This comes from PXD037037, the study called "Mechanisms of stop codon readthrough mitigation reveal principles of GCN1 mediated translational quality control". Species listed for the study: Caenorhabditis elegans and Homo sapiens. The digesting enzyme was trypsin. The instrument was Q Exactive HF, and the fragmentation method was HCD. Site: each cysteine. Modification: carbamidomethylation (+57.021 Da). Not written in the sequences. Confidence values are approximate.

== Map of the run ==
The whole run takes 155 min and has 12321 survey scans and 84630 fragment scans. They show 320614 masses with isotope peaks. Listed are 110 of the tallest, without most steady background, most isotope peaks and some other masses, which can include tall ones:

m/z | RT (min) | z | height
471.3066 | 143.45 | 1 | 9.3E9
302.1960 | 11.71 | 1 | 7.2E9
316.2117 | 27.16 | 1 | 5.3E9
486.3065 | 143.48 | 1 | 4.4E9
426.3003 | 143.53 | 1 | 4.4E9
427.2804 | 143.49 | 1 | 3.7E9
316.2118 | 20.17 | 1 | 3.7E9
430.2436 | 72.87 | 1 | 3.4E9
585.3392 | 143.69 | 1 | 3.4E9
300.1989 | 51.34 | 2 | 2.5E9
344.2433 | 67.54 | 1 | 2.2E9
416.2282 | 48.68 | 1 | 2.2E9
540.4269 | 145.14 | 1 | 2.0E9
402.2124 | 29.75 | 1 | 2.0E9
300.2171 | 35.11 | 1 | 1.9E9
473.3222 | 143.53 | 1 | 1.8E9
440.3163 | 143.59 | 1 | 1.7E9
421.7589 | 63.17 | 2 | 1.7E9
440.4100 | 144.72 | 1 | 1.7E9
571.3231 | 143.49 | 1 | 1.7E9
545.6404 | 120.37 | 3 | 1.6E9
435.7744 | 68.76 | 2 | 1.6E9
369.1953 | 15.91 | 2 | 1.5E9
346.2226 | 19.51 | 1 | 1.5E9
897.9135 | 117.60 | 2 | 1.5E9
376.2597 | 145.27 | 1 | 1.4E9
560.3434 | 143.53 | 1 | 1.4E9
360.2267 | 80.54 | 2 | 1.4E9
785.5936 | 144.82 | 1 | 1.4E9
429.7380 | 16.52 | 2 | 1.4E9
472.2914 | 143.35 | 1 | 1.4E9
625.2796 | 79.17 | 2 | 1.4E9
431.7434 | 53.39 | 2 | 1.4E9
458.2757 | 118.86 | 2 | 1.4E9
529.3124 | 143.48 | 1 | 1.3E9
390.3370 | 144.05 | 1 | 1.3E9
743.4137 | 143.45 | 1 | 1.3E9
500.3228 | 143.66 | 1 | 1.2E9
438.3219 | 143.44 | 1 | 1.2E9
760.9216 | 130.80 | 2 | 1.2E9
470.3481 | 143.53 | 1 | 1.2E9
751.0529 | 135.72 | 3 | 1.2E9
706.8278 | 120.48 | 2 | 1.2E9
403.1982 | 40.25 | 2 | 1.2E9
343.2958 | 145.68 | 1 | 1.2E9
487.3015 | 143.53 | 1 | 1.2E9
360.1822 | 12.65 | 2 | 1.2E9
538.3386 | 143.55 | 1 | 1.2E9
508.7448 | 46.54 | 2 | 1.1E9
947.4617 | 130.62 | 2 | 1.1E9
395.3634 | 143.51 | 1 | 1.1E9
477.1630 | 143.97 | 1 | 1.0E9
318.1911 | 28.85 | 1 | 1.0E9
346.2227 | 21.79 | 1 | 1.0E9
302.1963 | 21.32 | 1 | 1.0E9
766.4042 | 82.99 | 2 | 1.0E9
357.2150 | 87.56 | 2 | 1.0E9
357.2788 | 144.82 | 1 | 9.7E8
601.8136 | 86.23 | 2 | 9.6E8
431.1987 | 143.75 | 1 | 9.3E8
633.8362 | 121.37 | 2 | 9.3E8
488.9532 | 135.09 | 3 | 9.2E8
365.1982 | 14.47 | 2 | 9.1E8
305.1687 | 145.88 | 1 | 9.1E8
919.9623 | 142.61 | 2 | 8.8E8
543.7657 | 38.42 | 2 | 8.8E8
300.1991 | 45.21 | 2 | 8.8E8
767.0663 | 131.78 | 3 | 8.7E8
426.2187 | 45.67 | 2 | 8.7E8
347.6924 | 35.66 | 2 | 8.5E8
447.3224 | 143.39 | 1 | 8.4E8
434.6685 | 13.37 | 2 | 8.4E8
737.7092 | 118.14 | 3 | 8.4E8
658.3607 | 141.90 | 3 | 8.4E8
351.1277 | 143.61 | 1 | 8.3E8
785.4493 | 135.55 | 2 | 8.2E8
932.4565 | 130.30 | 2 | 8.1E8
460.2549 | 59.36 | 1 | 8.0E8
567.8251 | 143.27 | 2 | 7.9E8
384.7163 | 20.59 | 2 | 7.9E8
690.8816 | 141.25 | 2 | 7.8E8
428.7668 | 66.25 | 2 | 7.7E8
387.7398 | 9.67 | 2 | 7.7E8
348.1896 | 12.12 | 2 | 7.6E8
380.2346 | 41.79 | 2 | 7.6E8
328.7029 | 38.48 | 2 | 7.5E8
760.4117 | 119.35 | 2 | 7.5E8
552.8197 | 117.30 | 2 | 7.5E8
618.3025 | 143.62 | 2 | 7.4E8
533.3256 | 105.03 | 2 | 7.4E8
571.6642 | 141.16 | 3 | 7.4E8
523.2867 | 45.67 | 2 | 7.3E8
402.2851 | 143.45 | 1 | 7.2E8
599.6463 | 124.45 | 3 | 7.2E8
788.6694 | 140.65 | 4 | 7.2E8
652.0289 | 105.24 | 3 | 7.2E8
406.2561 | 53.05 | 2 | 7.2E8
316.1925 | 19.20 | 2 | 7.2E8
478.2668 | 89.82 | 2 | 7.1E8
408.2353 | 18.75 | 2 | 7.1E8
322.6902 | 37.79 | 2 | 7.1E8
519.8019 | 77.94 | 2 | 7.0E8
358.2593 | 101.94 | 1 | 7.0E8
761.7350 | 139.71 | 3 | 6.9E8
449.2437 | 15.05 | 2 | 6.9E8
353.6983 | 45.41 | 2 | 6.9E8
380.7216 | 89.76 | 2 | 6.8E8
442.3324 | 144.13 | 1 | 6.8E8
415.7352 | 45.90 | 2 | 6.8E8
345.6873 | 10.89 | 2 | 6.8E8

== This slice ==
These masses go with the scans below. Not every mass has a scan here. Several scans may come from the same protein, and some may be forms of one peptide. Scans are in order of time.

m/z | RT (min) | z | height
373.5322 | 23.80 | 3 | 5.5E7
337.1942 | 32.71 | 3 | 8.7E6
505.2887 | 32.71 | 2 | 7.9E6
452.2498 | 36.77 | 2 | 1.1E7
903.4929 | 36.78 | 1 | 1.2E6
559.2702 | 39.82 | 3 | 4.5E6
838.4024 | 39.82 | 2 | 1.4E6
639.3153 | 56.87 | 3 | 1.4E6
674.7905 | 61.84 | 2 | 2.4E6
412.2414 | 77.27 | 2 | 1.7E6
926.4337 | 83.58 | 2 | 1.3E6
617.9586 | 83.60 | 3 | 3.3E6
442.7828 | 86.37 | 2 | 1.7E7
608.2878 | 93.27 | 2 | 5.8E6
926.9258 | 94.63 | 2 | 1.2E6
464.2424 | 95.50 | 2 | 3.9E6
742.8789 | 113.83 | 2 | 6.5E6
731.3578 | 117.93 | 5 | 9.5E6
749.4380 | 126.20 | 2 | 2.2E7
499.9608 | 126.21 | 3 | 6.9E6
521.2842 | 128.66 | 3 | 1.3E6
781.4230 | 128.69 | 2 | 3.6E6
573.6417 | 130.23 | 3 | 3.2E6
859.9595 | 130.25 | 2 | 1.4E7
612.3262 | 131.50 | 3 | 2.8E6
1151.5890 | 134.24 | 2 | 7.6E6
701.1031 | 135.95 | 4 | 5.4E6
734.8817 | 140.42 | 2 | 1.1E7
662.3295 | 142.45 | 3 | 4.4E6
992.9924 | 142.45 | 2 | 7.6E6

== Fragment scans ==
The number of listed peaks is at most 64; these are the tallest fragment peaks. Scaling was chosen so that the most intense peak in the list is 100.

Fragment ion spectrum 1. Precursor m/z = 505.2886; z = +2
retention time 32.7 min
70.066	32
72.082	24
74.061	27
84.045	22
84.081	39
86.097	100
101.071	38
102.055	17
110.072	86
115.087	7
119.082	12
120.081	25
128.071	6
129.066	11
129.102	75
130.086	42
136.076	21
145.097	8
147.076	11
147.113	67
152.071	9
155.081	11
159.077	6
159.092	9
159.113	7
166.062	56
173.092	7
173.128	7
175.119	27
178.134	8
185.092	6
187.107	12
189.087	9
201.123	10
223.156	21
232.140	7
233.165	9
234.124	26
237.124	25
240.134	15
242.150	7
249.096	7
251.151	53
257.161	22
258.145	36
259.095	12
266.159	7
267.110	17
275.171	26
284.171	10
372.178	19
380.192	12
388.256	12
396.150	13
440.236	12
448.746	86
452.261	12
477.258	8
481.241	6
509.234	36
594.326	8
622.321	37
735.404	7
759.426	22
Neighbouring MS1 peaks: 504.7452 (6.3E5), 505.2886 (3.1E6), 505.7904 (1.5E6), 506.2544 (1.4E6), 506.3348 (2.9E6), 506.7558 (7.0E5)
Marked peaks: 147.113 y1; 275.171 y2; 388.256 y3; 759.426 y6; 448.746 y7++; 251.151 b2; 380.192 b3; 509.234 b4; 622.321 b5; 735.404 b6; 129.102 y1-H2O; 130.086 y1-NH3; 257.161 y2-H2O; 258.145 y2-NH3; 440.236 y7-NH3++; 223.156 a2; 481.241 a4; 594.326 a5; 242.150 int(IQ); 259.095 int(EE); 267.110 int(HE); 372.178 int(EEI); 396.150 int(HEE); 84.045 imm E-H2O; 84.081 imm K-NH3; 86.097 imm L/I; 101.071 imm Q; 102.055 imm E; 110.072 imm H
Interpretation: IHEEIIQK
Confidence in the match: very strong
Protein: Multidrug resistance-associated protein 5 (mrp-5, G5EE72)

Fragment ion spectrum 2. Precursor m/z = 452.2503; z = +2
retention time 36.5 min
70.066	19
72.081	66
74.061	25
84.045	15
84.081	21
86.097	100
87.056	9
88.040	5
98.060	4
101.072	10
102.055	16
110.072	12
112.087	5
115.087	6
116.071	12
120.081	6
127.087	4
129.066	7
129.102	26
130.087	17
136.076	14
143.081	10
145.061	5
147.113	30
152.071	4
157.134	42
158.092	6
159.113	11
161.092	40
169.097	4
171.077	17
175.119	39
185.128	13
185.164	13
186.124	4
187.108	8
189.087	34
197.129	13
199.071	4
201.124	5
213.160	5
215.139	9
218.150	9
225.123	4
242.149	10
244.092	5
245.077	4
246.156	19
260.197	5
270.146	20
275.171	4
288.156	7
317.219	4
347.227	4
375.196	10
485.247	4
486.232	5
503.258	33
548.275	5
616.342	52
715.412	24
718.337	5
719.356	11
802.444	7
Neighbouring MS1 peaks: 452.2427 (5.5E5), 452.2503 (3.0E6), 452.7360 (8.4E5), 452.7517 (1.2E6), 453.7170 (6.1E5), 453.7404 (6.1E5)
Marked peaks: 175.119 y1; 246.156 y2; 375.196 y3; 503.258 y4; 616.342 y5; 715.412 y6; 802.444 y7; 189.087 b2; 288.156 b3; 158.092 y1-NH3; 485.247 y4-H2O; 486.232 y4-NH3; 171.077 b2-H2O; 270.146 b3-H2O; 74.061 a1; 161.092 a2; 159.113 int(SV-CO); 169.097 int(SV-H2O); 185.164 int(VL-CO); 187.108 int(SV); 213.160 int(VL); 242.149 int(LQ); 72.081 imm V; 84.045 imm E-H2O; 86.097 imm L/I; 101.072 imm Q; 102.055 imm E; 112.087 imm R-NH3
Interpretation: TSVLQEAR
Confidence in the match: very strong
Protein: Probable coatomer subunit gamma (copg-1, Q22498)

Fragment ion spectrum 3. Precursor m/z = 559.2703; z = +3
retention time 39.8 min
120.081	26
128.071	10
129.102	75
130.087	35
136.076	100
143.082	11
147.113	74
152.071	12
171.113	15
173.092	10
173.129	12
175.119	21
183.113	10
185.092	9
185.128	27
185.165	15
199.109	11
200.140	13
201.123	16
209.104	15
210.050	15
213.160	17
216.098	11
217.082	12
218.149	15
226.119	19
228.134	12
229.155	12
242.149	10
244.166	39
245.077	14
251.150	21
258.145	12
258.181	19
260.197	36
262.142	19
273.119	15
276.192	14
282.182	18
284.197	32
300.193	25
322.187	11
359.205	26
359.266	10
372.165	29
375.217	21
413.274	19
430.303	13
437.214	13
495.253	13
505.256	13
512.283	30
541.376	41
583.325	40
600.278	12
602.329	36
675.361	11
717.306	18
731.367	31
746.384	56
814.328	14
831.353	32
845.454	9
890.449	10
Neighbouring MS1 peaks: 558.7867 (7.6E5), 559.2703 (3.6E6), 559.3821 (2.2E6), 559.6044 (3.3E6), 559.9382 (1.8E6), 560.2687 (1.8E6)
Marked peaks: 147.113 y1; 262.142 y2; 512.283 y4; 583.325 y5; 746.384 y6; 845.454 y7; 717.306 b7; 831.353 b8; 129.102 y1-H2O; 130.087 y1-NH3; 495.253 y4-NH3; 226.119 b2-H2O; 814.328 b8-NH3; 216.098 int(TGG); 322.187 int(AHL); 372.165 int(YAH); 437.214 int(AHLD); 136.076 imm Y
Interpretation: KDEETGGNVYAHLDK
Confidence in the match: very strong
Protein: Probable coatomer subunit gamma (copg-1, Q22498)

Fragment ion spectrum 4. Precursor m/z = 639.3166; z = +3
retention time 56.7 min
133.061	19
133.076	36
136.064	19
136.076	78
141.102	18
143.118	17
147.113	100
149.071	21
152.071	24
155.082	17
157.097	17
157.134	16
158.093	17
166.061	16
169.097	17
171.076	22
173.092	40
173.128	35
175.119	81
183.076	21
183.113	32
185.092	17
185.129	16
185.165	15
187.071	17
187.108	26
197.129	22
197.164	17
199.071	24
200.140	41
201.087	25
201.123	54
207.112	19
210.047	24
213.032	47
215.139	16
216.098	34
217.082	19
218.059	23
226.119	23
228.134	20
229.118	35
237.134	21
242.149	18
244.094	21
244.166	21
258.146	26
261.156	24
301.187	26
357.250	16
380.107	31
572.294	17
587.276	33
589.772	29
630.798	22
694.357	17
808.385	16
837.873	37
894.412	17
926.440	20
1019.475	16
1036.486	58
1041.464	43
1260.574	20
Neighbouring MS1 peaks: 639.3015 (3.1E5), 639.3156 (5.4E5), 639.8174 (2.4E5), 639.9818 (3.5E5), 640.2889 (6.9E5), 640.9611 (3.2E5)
Marked peaks: 175.119 y1; 694.357 y6; 808.385 y7; 1036.486 y10; 587.276 y11++; 1260.574 y12; 630.798 y12++; 837.873 y16++; 894.412 y17++; 158.093 y1-NH3
Interpretation: KLEADVSHGGNNFSVGER
Confidence in the match: strong
Protein: Multidrug resistance-associated protein 5 (mrp-5, G5EE72)

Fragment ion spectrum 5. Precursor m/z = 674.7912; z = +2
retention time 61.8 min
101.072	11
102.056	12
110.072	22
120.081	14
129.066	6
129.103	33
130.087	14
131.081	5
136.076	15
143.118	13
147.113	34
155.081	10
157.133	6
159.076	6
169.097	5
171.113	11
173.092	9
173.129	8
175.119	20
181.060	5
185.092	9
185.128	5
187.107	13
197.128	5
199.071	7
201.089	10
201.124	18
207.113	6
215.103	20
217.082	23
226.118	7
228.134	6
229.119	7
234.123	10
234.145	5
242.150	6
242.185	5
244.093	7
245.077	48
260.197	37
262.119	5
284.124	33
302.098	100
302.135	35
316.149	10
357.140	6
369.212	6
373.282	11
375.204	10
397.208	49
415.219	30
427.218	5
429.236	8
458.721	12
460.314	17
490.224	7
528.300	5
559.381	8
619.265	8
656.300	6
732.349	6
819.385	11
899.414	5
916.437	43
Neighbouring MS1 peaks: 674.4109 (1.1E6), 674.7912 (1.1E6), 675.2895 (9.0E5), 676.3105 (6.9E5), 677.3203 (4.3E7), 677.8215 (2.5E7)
Marked peaks: 147.113 y1; 490.224 y4; 619.265 y5; 732.349 y6; 819.385 y7; 916.437 y8; 458.721 y8++; 245.077 b2; 302.098 b3; 129.103 y1-H2O; 130.087 y1-NH3; 899.414 y8-NH3; 217.082 a2; 427.218 int(PSLE); 102.056 imm E
Interpretation: DEGMPSLEDNNK
Confidence in the match: very strong
Protein: DnaJ homolog dnj-20 (dnj-20, Q8MPX3)

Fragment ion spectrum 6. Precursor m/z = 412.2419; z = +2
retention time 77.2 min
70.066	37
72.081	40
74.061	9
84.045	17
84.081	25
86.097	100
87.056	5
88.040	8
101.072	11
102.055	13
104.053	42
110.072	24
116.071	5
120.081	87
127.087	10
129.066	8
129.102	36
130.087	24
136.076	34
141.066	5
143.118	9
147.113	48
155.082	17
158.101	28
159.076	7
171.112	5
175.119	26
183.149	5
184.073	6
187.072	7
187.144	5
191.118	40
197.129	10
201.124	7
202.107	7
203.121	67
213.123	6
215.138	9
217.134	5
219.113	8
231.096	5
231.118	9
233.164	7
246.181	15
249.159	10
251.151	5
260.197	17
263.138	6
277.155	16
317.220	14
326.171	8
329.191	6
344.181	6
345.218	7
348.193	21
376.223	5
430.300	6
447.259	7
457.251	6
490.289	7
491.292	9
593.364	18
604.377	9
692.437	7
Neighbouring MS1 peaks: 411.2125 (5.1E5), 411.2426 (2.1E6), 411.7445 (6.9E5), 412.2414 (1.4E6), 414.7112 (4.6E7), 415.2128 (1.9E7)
Marked peaks: 147.113 y1; 246.181 y2; 317.220 y3; 430.300 y4; 593.364 y5; 692.437 y6; 231.118 b2; 129.102 y1-H2O; 130.087 y1-NH3; 203.121 a2; 348.193 int(YLA); 376.223 int(VYL); 447.259 int(VYLA); 72.081 imm V; 84.081 imm K-NH3; 86.097 imm L/I; 104.053 imm M; 136.076 imm Y
Interpretation: MVYLAVK
Confidence in the match: very strong
Protein: Probable coatomer subunit gamma (copg-1, Q22498)

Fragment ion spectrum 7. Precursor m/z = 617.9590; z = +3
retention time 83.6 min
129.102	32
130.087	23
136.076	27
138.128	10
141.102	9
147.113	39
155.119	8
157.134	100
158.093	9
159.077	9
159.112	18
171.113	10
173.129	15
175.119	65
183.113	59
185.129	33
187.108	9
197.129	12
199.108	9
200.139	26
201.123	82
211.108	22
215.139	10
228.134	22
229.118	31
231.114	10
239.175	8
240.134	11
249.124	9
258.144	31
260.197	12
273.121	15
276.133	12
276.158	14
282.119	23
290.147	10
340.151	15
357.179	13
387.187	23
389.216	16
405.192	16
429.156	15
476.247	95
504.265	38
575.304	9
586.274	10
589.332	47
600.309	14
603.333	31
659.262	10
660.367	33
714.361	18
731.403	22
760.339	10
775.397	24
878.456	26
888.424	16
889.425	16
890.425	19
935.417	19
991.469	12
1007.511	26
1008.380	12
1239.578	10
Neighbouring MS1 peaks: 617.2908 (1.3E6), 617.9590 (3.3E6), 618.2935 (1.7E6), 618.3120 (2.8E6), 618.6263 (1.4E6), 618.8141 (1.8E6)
Marked peaks: 175.119 y1; 290.147 y2; 389.216 y3; 476.247 y4; 589.332 y5; 660.367 y6; 775.397 y7; 890.425 y8; 991.469 y9; 1239.578 y11; 185.129 b2; 760.339 b7; 158.093 y1-NH3; 273.121 y2-NH3; 157.134 a2; 240.134 int(ISG-H2O); 258.144 int(ISG); 282.119 int(SGH); 387.187 int(DALS); 429.156 int(SGHM(ox))
Interpretation: AISGHM(ox)FTTDDALSVDR
Confidence in the match: very strong
Protein: Multidrug resistance-associated protein 5 (mrp-5, G5EE72)

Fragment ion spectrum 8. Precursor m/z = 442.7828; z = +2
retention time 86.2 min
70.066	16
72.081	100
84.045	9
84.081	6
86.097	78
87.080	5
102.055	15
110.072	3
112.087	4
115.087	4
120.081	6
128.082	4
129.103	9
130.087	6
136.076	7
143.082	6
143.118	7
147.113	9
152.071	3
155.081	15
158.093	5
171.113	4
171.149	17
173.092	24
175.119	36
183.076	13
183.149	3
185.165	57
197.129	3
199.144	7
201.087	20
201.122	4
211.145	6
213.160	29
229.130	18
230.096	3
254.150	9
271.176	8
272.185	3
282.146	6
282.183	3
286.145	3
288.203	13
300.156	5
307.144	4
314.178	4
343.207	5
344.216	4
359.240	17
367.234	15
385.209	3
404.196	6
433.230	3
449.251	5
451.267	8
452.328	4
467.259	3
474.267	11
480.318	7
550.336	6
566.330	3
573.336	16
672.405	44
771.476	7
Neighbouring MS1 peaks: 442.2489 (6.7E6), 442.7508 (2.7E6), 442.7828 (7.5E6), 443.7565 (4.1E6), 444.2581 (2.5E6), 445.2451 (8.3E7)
Marked peaks: 175.119 y1; 288.203 y2; 359.240 y3; 474.267 y4; 573.336 y5; 672.405 y6; 771.476 y7; 213.160 b2; 158.093 y1-NH3; 271.176 y2-NH3; 185.165 a2; 171.149 int(VV-CO); 199.144 int(VV); 300.156 int(DAI); 385.209 int(VVDA); 72.081 imm V; 86.097 imm L/I; 112.087 imm R-NH3
Interpretation: IVVVDAIR
Confidence in the match: very strong
Protein: Probable coatomer subunit gamma (copg-1, Q22498)

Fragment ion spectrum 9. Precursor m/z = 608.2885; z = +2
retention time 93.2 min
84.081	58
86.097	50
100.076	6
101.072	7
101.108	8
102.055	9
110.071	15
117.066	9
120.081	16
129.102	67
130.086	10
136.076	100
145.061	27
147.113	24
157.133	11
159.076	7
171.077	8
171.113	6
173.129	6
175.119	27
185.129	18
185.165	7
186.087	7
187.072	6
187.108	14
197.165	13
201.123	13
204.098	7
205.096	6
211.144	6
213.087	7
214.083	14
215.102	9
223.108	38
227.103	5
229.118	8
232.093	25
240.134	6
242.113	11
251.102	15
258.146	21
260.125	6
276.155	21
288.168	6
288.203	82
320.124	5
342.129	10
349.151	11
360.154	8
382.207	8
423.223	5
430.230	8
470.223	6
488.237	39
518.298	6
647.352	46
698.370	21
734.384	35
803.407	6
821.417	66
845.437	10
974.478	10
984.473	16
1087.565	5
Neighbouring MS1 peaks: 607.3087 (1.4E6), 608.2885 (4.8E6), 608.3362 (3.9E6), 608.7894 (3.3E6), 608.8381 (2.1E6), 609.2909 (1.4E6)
Marked peaks: 175.119 y1; 288.203 y2; 647.352 y5; 734.384 y6; 821.417 y7; 984.473 y8; 145.061 b2; 232.093 b3; 803.407 y7-H2O; 214.083 b3-H2O; 117.066 a2; 204.098 a3; 201.123 int(DL-CO); 223.108 int(SY-CO); 229.118 int(DL); 251.102 int(SY); 360.154 int(PFD); 86.097 imm L/I; 120.081 imm F; 136.076 imm Y
Interpretation: SGSYSSPFDLR
Confidence in the match: very strong
Protein: Probable coatomer subunit gamma (copg-1, Q22498)
Probably mixed in: KIEFPLPDEK (2+, m/z 608.34): 147.113 y1; 276.155 y2; 488.237 y4; 518.298 b4; 698.370 y6; 845.437 y7; 974.478 y8; 1087.565 y9

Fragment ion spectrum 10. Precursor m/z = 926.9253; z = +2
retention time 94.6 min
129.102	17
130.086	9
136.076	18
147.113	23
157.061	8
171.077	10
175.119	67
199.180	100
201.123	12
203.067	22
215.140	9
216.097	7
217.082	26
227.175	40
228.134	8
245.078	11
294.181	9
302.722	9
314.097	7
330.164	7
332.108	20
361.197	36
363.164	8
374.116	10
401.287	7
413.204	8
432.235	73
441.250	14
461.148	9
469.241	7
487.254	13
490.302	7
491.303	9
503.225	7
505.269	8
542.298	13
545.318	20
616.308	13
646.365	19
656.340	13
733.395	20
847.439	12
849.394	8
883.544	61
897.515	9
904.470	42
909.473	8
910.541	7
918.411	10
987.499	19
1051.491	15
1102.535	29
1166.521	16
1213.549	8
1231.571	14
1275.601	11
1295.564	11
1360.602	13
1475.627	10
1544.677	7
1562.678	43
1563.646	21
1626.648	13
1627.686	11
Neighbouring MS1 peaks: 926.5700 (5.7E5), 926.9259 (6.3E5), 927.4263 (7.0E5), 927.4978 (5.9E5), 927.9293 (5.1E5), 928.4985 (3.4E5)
Marked peaks: 175.119 y1; 361.197 y2; 432.235 y3; 545.318 y4; 646.365 y5; 733.395 y6; 847.439 y7; 904.470 y8; 1051.491 y9; 1166.521 y10; 1295.564 y11; 1626.648 y14; 227.175 b2; 987.499 y9-CH4SO; 1231.571 y11-CH4SO; 1360.602 y12-CH4SO; 1475.627 b14-NH3; 199.180 a2; 918.411 parent-NH3++; 201.123 int(IS); 203.067 int(SD); 215.140 int(TI); 217.082 int(DE-CO); 245.078 int(DE); 314.097 int(SDE-H2O); 332.108 int(SDE); 374.116 int(DEE); 461.148 int(SDEE)
Interpretation: LISDEEDM(ox)GNSTIAWR
Confidence in the match: very strong
Protein: Multidrug resistance-associated protein 5 (mrp-5, G5EE72)

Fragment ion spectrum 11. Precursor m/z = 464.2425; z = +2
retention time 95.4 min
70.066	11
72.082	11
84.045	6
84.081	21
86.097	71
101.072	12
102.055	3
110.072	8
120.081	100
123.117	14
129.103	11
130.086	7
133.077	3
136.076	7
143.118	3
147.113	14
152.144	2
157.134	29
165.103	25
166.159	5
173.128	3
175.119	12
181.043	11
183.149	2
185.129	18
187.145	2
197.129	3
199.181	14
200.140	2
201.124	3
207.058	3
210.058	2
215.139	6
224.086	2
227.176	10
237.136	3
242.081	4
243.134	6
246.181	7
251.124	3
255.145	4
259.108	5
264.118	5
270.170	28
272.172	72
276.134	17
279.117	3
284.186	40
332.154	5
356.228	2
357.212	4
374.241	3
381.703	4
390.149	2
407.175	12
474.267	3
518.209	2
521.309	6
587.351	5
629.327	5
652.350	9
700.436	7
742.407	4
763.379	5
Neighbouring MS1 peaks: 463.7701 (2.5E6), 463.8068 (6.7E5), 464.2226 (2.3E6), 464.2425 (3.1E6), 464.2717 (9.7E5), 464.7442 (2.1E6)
Marked peaks: 147.113 y1; 246.181 y2; 374.241 y3; 521.309 y4; 652.350 y5; 276.134 b2; 407.175 b3; 129.103 y1-H2O; 130.086 y1-NH3; 356.228 y3-H2O; 357.212 y3-NH3; 763.379 y6-NH3; 259.108 b2-NH3; 390.149 b3-NH3; 72.082 imm V; 84.045 imm Q-NH3; 84.081 imm K-NH3; 101.072 imm Q; 120.081 imm F
Interpretation: FQMFQVK
Confidence in the match: very strong
Protein: DnaJ homolog dnj-20 (dnj-20, Q8MPX3)

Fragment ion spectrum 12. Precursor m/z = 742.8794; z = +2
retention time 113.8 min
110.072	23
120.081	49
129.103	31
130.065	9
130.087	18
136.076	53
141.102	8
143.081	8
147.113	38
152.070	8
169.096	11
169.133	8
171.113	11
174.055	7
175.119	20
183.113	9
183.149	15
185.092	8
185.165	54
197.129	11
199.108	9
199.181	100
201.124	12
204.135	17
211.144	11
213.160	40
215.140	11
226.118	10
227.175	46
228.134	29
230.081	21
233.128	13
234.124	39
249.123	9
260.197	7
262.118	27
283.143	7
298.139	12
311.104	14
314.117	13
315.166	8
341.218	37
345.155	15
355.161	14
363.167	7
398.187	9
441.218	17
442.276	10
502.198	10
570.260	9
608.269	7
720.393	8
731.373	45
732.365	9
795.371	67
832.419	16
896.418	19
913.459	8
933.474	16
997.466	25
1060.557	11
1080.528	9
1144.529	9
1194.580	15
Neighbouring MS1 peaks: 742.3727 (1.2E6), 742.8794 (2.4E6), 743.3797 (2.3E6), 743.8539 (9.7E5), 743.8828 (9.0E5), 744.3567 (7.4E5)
Marked peaks: 147.113 y1; 441.218 y3; 570.260 y4; 795.371 y6; 398.187 y6++; 896.418 y7; 997.466 y8; 1144.529 y9; 227.175 b2; 341.218 b3; 129.103 y1-H2O; 130.087 y1-NH3; 731.373 y6-CH4SO; 832.419 y7-CH4SO; 1194.580 y10-CH4SO; 199.181 a2; 345.155 int(NFT-H2O); 355.161 int(PQE); 363.167 int(NFT); 502.198 int(PQEM(ox)); 120.081 imm F
Interpretation: LINFTTPQEM(ox)FK
Confidence in the match: very strong
Protein: Multidrug resistance-associated protein 5 (mrp-5, G5EE72)

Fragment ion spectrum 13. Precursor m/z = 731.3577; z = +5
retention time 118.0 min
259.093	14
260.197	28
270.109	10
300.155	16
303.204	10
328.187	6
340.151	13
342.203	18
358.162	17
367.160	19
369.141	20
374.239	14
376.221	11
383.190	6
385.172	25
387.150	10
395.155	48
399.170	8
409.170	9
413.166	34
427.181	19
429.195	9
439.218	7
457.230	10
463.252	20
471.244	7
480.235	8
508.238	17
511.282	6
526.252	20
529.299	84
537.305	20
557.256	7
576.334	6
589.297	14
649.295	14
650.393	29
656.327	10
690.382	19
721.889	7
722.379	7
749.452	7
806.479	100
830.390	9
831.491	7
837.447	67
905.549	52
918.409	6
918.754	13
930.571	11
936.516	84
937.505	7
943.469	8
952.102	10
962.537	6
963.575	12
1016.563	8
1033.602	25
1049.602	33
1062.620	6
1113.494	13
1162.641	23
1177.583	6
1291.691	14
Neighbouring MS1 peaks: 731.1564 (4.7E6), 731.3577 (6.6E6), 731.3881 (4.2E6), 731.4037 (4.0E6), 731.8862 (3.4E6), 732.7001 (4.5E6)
Marked peaks: 260.197 y2; 529.299 y5; 830.390 y8; 943.469 y9; 1177.583 y11; 589.297 y11++; 918.754 y26+++; 342.203 b3; 511.282 y5-H2O; 270.109 int(GDP); 300.155 int(IEG); 328.187 int(VEV); 340.151 int(EVE-H2O); 358.162 int(EVE); 383.190 int(PGDL); 413.166 int(EGEP); 457.230 int(EVEV); 471.244 int(LEVE); 649.295 int(PHIEGD)
Interpretation: VLEVEVEVGADNGHQQIFHGEGEPHIEGDPGDLK at M+2
Confidence in the match: weak
Protein: DnaJ homolog dnj-20 (dnj-20, Q8MPX3), if the peptide is right

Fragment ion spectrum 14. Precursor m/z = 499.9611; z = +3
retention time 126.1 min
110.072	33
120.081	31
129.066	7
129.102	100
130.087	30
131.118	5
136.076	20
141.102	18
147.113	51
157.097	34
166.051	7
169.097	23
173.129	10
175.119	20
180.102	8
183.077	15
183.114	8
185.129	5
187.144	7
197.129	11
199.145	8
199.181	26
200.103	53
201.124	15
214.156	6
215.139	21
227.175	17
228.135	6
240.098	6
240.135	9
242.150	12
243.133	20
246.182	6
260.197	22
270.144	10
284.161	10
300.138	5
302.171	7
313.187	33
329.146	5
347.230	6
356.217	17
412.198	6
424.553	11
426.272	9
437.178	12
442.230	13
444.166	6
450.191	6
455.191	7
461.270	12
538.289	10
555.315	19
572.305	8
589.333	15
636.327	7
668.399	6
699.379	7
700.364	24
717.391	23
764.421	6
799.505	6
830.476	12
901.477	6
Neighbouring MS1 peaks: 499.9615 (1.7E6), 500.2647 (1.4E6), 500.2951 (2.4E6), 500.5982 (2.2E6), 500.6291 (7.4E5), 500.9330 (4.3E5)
Marked peaks: 147.113 y1; 246.182 y2; 347.230 y3; 461.270 y4; 589.333 y5; 717.391 y6; 830.476 y7; 200.103 b2; 313.187 b3; 426.272 b4; 555.315 b5; 668.399 b6; 129.102 y1-H2O; 130.087 y1-NH3; 572.305 y5-NH3; 699.379 y6-H2O; 700.364 y6-NH3; 183.077 b2-NH3; 538.289 b5-NH3; 356.217 int(IIE)
Interpretation: AQIIEILQQNTVK
Confidence in the match: very strong
Protein: DnaJ homolog dnj-20 (dnj-20, Q8MPX3)

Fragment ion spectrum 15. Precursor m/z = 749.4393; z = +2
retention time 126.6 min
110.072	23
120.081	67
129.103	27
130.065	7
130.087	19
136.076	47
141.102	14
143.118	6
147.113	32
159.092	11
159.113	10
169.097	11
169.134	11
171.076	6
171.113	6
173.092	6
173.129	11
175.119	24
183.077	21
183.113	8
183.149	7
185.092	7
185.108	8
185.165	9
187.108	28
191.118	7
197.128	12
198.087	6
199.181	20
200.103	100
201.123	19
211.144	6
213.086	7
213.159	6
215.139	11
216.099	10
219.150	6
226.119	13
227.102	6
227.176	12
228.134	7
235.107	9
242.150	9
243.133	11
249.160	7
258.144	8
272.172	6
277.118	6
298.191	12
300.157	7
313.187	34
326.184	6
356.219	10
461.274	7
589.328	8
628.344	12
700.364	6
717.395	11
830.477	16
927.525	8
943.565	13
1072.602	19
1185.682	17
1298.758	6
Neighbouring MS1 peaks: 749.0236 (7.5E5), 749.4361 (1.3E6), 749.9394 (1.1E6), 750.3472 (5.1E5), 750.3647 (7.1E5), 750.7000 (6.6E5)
The same neutral mass as scan 14, at another charge. Shared peaks include scan 14's b2, b3, y1, y4, y5, y6 and y7.
Marked peaks: 147.113 y1; 461.274 y4; 589.328 y5; 717.395 y6; 830.477 y7; 943.565 y8; 1072.602 y9; 1185.682 y10; 1298.758 y11; 200.103 b2; 313.187 b3; 129.103 y1-H2O; 130.087 y1-NH3; 700.364 y6-NH3; 183.077 b2-NH3; 356.219 int(IIE)
Interpretation: AQIIEILQQNTVK
Confidence in the match: very strong
Protein: DnaJ homolog dnj-20 (dnj-20, Q8MPX3)

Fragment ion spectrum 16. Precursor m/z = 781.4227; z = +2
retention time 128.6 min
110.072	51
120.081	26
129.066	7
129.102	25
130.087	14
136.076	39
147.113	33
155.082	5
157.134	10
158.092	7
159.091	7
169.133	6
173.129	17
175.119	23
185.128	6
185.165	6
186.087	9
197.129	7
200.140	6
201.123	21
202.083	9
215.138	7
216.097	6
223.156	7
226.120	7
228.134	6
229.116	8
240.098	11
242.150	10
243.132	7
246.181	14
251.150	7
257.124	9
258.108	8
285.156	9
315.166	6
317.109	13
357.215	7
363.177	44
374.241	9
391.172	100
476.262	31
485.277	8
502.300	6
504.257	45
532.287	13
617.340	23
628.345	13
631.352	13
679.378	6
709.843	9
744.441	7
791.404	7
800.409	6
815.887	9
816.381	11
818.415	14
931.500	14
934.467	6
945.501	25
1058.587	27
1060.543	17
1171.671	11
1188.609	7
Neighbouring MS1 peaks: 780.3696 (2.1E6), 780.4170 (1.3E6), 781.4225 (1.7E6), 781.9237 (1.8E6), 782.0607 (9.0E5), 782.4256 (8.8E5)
Marked peaks: 147.113 y1; 246.181 y2; 374.241 y3; 502.300 y4; 945.501 y8; 1058.587 y9; 1171.671 y10; 391.172 b4; 504.257 b5; 617.340 b6; 818.415 b8; 931.500 b9; 1060.543 b10; 1188.609 b11; 129.102 y1-H2O; 130.087 y1-NH3; 357.215 y3-NH3; 485.277 y4-NH3; 800.409 b8-H2O; 155.082 a2; 226.120 a3; 363.177 a4; 476.262 a5; 173.129 int(IS-CO); 200.140 int(NL-CO); 201.123 int(IS); 202.083 int(SN); 215.138 int(LE-CO); 223.156 int(HI-CO); 228.134 int(NL); 240.098 int(EQ-H2O); 243.132 int(LE); 251.150 int(HI); 257.124 int(QQ); 258.108 int(EQ); 315.166 int(ISN); 110.072 imm H
Interpretation: (pyro)-QAAHIISNLEQQVK
Confidence in the match: very strong
Protein: Nucleolar protein 16 (nol-16, Q94402)

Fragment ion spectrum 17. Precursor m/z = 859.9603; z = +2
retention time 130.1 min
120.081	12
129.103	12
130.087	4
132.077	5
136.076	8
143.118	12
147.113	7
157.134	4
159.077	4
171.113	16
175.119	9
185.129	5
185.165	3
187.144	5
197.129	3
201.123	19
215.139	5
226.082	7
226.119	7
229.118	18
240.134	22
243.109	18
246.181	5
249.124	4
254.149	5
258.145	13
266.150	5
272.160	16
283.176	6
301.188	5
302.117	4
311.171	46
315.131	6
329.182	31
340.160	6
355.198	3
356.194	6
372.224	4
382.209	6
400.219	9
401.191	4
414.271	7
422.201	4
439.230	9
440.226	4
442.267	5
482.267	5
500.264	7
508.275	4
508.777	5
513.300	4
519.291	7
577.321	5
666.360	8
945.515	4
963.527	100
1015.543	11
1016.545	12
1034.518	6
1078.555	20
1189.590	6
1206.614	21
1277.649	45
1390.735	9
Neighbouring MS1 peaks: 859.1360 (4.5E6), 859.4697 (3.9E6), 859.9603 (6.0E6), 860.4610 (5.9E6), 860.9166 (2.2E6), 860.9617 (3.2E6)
Marked peaks: 175.119 y1; 519.291 y5; 666.360 y6; 963.527 y9; 482.267 y9++; 1078.555 y10; 1206.614 y11; 1277.649 y12; 1390.735 y13; 171.113 b2; 258.145 b3; 329.182 b4; 442.267 b5; 513.300 b6; 945.515 y9-H2O; 1189.590 y11-NH3; 240.134 b3-H2O; 311.171 b4-H2O; 143.118 a2; 301.188 a4; 414.271 a5; 157.134 int(AI-CO); 159.077 int(SA); 185.129 int(AI); 201.123 int(IS); 254.149 int(ISA-H2O); 272.160 int(ISA); 315.131 int(AQD); 120.081 imm F
Interpretation: GISAIAQDPSLFSGTVR
Confidence in the match: very strong
Protein: Multidrug resistance-associated protein 5 (mrp-5, G5EE72)

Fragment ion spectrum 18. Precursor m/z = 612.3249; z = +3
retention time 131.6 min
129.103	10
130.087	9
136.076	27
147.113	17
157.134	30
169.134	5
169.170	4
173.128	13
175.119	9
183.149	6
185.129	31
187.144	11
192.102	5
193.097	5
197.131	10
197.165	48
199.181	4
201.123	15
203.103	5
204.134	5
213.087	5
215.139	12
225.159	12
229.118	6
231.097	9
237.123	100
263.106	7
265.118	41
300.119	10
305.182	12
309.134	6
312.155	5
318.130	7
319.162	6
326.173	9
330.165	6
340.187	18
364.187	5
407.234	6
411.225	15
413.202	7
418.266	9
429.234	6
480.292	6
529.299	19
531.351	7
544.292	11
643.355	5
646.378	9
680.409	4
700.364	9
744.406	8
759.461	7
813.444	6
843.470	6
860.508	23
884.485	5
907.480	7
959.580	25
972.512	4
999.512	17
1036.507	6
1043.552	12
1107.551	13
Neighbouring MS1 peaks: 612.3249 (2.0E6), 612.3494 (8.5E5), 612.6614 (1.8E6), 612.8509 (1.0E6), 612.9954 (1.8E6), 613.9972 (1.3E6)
Marked peaks: 147.113 y1; 407.234 y3; 544.292 y4; 643.355 y5; 744.406 y6; 907.480 y7; 1036.507 y8; 1107.551 y9; 185.129 b2; 129.103 y1-H2O; 130.087 y1-NH3; 480.292 y4-CH4SO; 680.409 y6-CH4SO; 364.187 y6-NH3++; 843.470 y7-CH4SO; 972.512 y8-CH4SO; 1043.552 y9-CH4SO; 157.134 a2; 300.119 int(TES-H2O); 312.155 int(ESI-H2O); 318.130 int(TES); 330.165 int(ESI); 136.076 imm Y
Interpretation: IALTESIAEYTVHM(ox)IK
Confidence in the match: very strong
Protein: Probable coatomer subunit gamma (copg-1, Q22498)

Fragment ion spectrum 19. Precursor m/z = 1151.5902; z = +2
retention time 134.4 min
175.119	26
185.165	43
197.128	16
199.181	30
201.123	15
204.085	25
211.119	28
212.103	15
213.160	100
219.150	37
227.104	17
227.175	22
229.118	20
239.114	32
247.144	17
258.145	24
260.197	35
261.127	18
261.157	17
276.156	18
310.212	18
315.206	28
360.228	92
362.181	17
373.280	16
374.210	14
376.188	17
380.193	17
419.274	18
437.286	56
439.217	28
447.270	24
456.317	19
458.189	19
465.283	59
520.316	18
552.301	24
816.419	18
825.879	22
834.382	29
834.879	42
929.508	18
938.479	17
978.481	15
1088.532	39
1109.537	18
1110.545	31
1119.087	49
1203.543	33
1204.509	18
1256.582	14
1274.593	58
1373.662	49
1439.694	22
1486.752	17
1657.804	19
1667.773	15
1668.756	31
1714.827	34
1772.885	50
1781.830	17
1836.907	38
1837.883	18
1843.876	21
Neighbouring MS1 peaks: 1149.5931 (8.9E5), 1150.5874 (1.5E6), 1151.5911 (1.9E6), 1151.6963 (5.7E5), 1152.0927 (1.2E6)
Marked peaks: 276.156 y2; 439.217 y3; 552.301 y4; 1088.532 y9; 1203.543 y10; 1274.593 y11; 1373.662 y12; 1486.752 y13; 1657.804 y15; 1714.827 y16; 1843.876 y17; 213.160 b2; 360.228 b3; 816.419 b8; 929.508 b9; 258.145 y2-H2O; 1256.582 y11-H2O; 185.165 a2; 376.188 int(FVE)
Interpretation: VLFVEGGNIVADGNHDILYEK
Confidence in the match: very strong
Protein: Multidrug resistance-associated protein 5 (mrp-5, G5EE72)

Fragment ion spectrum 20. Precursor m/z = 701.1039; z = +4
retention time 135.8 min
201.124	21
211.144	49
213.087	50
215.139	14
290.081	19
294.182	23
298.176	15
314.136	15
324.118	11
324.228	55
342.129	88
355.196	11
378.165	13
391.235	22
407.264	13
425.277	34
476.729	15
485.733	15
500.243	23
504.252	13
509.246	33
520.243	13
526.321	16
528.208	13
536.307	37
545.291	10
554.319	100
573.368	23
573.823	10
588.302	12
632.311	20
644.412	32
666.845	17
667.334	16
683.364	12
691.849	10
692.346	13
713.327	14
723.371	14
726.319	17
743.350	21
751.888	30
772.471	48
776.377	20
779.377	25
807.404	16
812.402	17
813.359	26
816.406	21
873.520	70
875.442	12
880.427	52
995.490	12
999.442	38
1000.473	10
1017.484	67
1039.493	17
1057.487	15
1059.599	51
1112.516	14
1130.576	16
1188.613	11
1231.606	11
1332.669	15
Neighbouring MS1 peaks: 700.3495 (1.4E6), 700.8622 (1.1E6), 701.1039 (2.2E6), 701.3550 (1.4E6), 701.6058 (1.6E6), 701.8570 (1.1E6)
Marked peaks: 504.252 y4; 632.311 y5; 779.377 y6; 880.427 y7; 1017.484 y8; 509.246 y8++; 1130.576 y9; 1231.606 y10; 1332.669 y11; 666.845 y11++; 723.371 y12++; 751.888 y13++; 816.406 y14++; 995.490 y18++; 298.176 b3; 713.327 b6; 812.402 b7; 485.733 b9++; 1057.487 b10; 1000.473 y8-NH3; 500.243 y8-H2O++; 807.404 y14-H2O++; 476.729 b9-H2O++; 1039.493 b10-H2O; 520.243 b10-H2O++
Interpretation: SPLYDHVSASLEGITTIHTFQQSNR
Confidence in the match: very strong
Protein: Multidrug resistance-associated protein 5 (mrp-5, G5EE72)
Probably mixed in: NSQWQVPITVAVGSSPSDVK (3+, m/z 700.36): 545.291 y5; 743.350 b6; 776.377 y8; 875.442 y9

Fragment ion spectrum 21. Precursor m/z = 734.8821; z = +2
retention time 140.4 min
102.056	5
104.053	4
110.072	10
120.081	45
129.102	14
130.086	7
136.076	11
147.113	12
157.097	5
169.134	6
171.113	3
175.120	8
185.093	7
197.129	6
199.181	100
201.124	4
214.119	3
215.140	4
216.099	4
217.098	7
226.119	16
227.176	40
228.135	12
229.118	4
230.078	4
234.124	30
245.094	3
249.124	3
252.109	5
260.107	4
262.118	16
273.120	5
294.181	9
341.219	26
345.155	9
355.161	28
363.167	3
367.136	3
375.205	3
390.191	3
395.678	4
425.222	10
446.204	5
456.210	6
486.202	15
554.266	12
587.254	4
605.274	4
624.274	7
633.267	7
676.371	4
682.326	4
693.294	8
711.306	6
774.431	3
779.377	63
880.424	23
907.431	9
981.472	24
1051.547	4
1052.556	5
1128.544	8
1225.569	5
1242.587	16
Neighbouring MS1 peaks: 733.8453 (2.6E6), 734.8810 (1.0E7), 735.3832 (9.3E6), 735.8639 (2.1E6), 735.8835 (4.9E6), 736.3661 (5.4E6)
Relative to scan 12, the neutral mass is about 15.99 Da lighter. The peaks in common include that scan's b2, b3 and y1. Shifted by that mass, divided by the ion's charge: scan 12's y3 to 425.222, y4 to 554.266, y6 to 779.377, y6++ to 390.191, y7 to 880.424.
Marked peaks: 147.113 y1; 294.181 y2; 425.222 y3; 554.266 y4; 682.326 y5; 779.377 y6; 390.191 y6++; 880.424 y7; 981.472 y8; 1128.544 y9; 1242.587 y10; 227.176 b2; 341.219 b3; 129.102 y1-H2O; 130.086 y1-NH3; 199.181 a2; 226.119 int(PQ); 228.135 int(IN); 234.124 int(NF-CO); 249.124 int(FT); 262.118 int(NF); 345.155 int(NFT-H2O); 355.161 int(PQE); 363.167 int(NFT); 375.205 int(INF); 456.210 int(TPQE); 486.202 int(PQEM); 633.267 int(PQEMF); 102.056 imm E; 104.053 imm M; 120.081 imm F
Interpretation: LINFTTPQEMFK
Confidence in the match: very strong
Protein: Multidrug resistance-associated protein 5 (mrp-5, G5EE72)

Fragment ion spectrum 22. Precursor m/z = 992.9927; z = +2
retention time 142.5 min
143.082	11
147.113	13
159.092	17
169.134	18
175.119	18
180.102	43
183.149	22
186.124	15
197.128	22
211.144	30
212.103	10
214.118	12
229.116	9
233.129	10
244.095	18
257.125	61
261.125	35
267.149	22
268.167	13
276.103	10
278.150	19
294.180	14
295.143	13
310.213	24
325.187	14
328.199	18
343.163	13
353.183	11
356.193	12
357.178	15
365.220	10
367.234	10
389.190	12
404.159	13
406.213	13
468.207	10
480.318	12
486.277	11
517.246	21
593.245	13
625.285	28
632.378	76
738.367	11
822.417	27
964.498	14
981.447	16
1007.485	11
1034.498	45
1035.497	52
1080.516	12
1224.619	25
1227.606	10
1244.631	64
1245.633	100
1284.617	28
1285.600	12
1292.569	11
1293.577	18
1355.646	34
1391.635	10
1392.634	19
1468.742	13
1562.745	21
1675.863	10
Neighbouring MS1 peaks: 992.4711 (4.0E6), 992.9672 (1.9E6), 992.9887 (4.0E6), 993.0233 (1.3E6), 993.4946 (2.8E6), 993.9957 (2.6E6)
Marked peaks: 147.113 y1; 294.180 y2; 625.285 y5; 738.367 y6; 981.447 y8; 1080.516 y9; 1227.606 y10; 1284.617 y11; 1355.646 y12; 1468.742 y13; 261.125 b2; 389.190 b3; 517.246 b4; 1562.745 b14; 197.128 b2-CH4SO; 325.187 b3-CH4SO; 233.129 a2; 343.163 int(VNE); 357.178 int(NEI); 404.159 int(M(ox)QQ)
Interpretation: LM(ox)QQIAGFVNEISDEFK
Confidence in the match: very strong
Protein: Probable coatomer subunit gamma (copg-1, Q22498)

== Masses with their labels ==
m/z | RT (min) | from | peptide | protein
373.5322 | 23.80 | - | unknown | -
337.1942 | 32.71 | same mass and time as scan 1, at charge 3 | IHEEIIQK | mrp-5
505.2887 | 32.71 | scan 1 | IHEEIIQK | mrp-5
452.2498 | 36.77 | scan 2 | TSVLQEAR | copg-1
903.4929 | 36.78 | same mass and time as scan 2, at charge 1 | TSVLQEAR | copg-1
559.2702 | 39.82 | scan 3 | KDEETGGNVYAHLDK | copg-1
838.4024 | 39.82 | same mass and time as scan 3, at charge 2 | KDEETGGNVYAHLDK | copg-1
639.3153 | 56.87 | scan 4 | KLEADVSHGGNNFSVGER | mrp-5
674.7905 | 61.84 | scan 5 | DEGMPSLEDNNK | dnj-20
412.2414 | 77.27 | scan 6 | MVYLAVK | copg-1
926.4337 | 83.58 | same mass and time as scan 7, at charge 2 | AISGHM(ox)FTTDDALSVDR | mrp-5
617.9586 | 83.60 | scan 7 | AISGHM(ox)FTTDDALSVDR | mrp-5
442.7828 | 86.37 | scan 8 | IVVVDAIR | copg-1
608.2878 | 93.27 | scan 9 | SGSYSSPFDLR | copg-1
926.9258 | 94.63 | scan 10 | LISDEEDM(ox)GNSTIAWR | mrp-5
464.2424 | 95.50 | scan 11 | FQMFQVK | dnj-20
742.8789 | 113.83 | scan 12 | LINFTTPQEM(ox)FK | mrp-5
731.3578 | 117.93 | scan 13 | VLEVEVEVGADNGHQQIFHGEGEPHIEGDPGDLK at M+2 (uncertain) | dnj-20, if the peptide is right
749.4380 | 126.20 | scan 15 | AQIIEILQQNTVK | dnj-20
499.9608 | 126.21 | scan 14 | AQIIEILQQNTVK | dnj-20
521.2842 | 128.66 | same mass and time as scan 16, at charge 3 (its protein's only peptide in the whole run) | (pyro)-QAAHIISNLEQQVK | nol-16 (rests on one peptide)
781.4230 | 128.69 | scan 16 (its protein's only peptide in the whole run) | (pyro)-QAAHIISNLEQQVK | nol-16 (rests on one peptide)
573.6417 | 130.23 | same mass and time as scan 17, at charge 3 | GISAIAQDPSLFSGTVR | mrp-5
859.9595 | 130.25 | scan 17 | GISAIAQDPSLFSGTVR | mrp-5
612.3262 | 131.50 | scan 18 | IALTESIAEYTVHM(ox)IK | copg-1
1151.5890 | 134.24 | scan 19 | VLFVEGGNIVADGNHDILYEK | mrp-5
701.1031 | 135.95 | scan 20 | SPLYDHVSASLEGITTIHTFQQSNR | mrp-5
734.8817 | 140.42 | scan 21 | LINFTTPQEMFK | mrp-5
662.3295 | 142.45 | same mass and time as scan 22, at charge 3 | LM(ox)QQIAGFVNEISDEFK | copg-1
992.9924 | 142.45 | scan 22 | LM(ox)QQIAGFVNEISDEFK | copg-1

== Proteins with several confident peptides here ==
- Scans 1, 4, 7, 10, 12, 17, 19, 20 and 21: 8 peptides of Multidrug resistance-associated protein 5 (mrp-5, G5EE72). These scans cover residues 530-546, 647-654, 677-697, 750-765, 971-995, 1193-1209, 1242-1259 and 1329-1340 of its 1427 residues.
- Scans 2, 3, 6, 8, 9, 18 and 22: 7 peptides of Probable coatomer subunit gamma (copg-1, Q22498). These scans cover residues 6-28, 83-89, 355-379, 563-573 and 630-645 of its 870 residues.
- Scans 5, 11, 14 and 15: 3 peptides of DnaJ homolog dnj-20 (dnj-20, Q8MPX3). These scans cover residues 184-190, 302-313 and 336-348 of its 355 residues. Scan 13 may belong here too.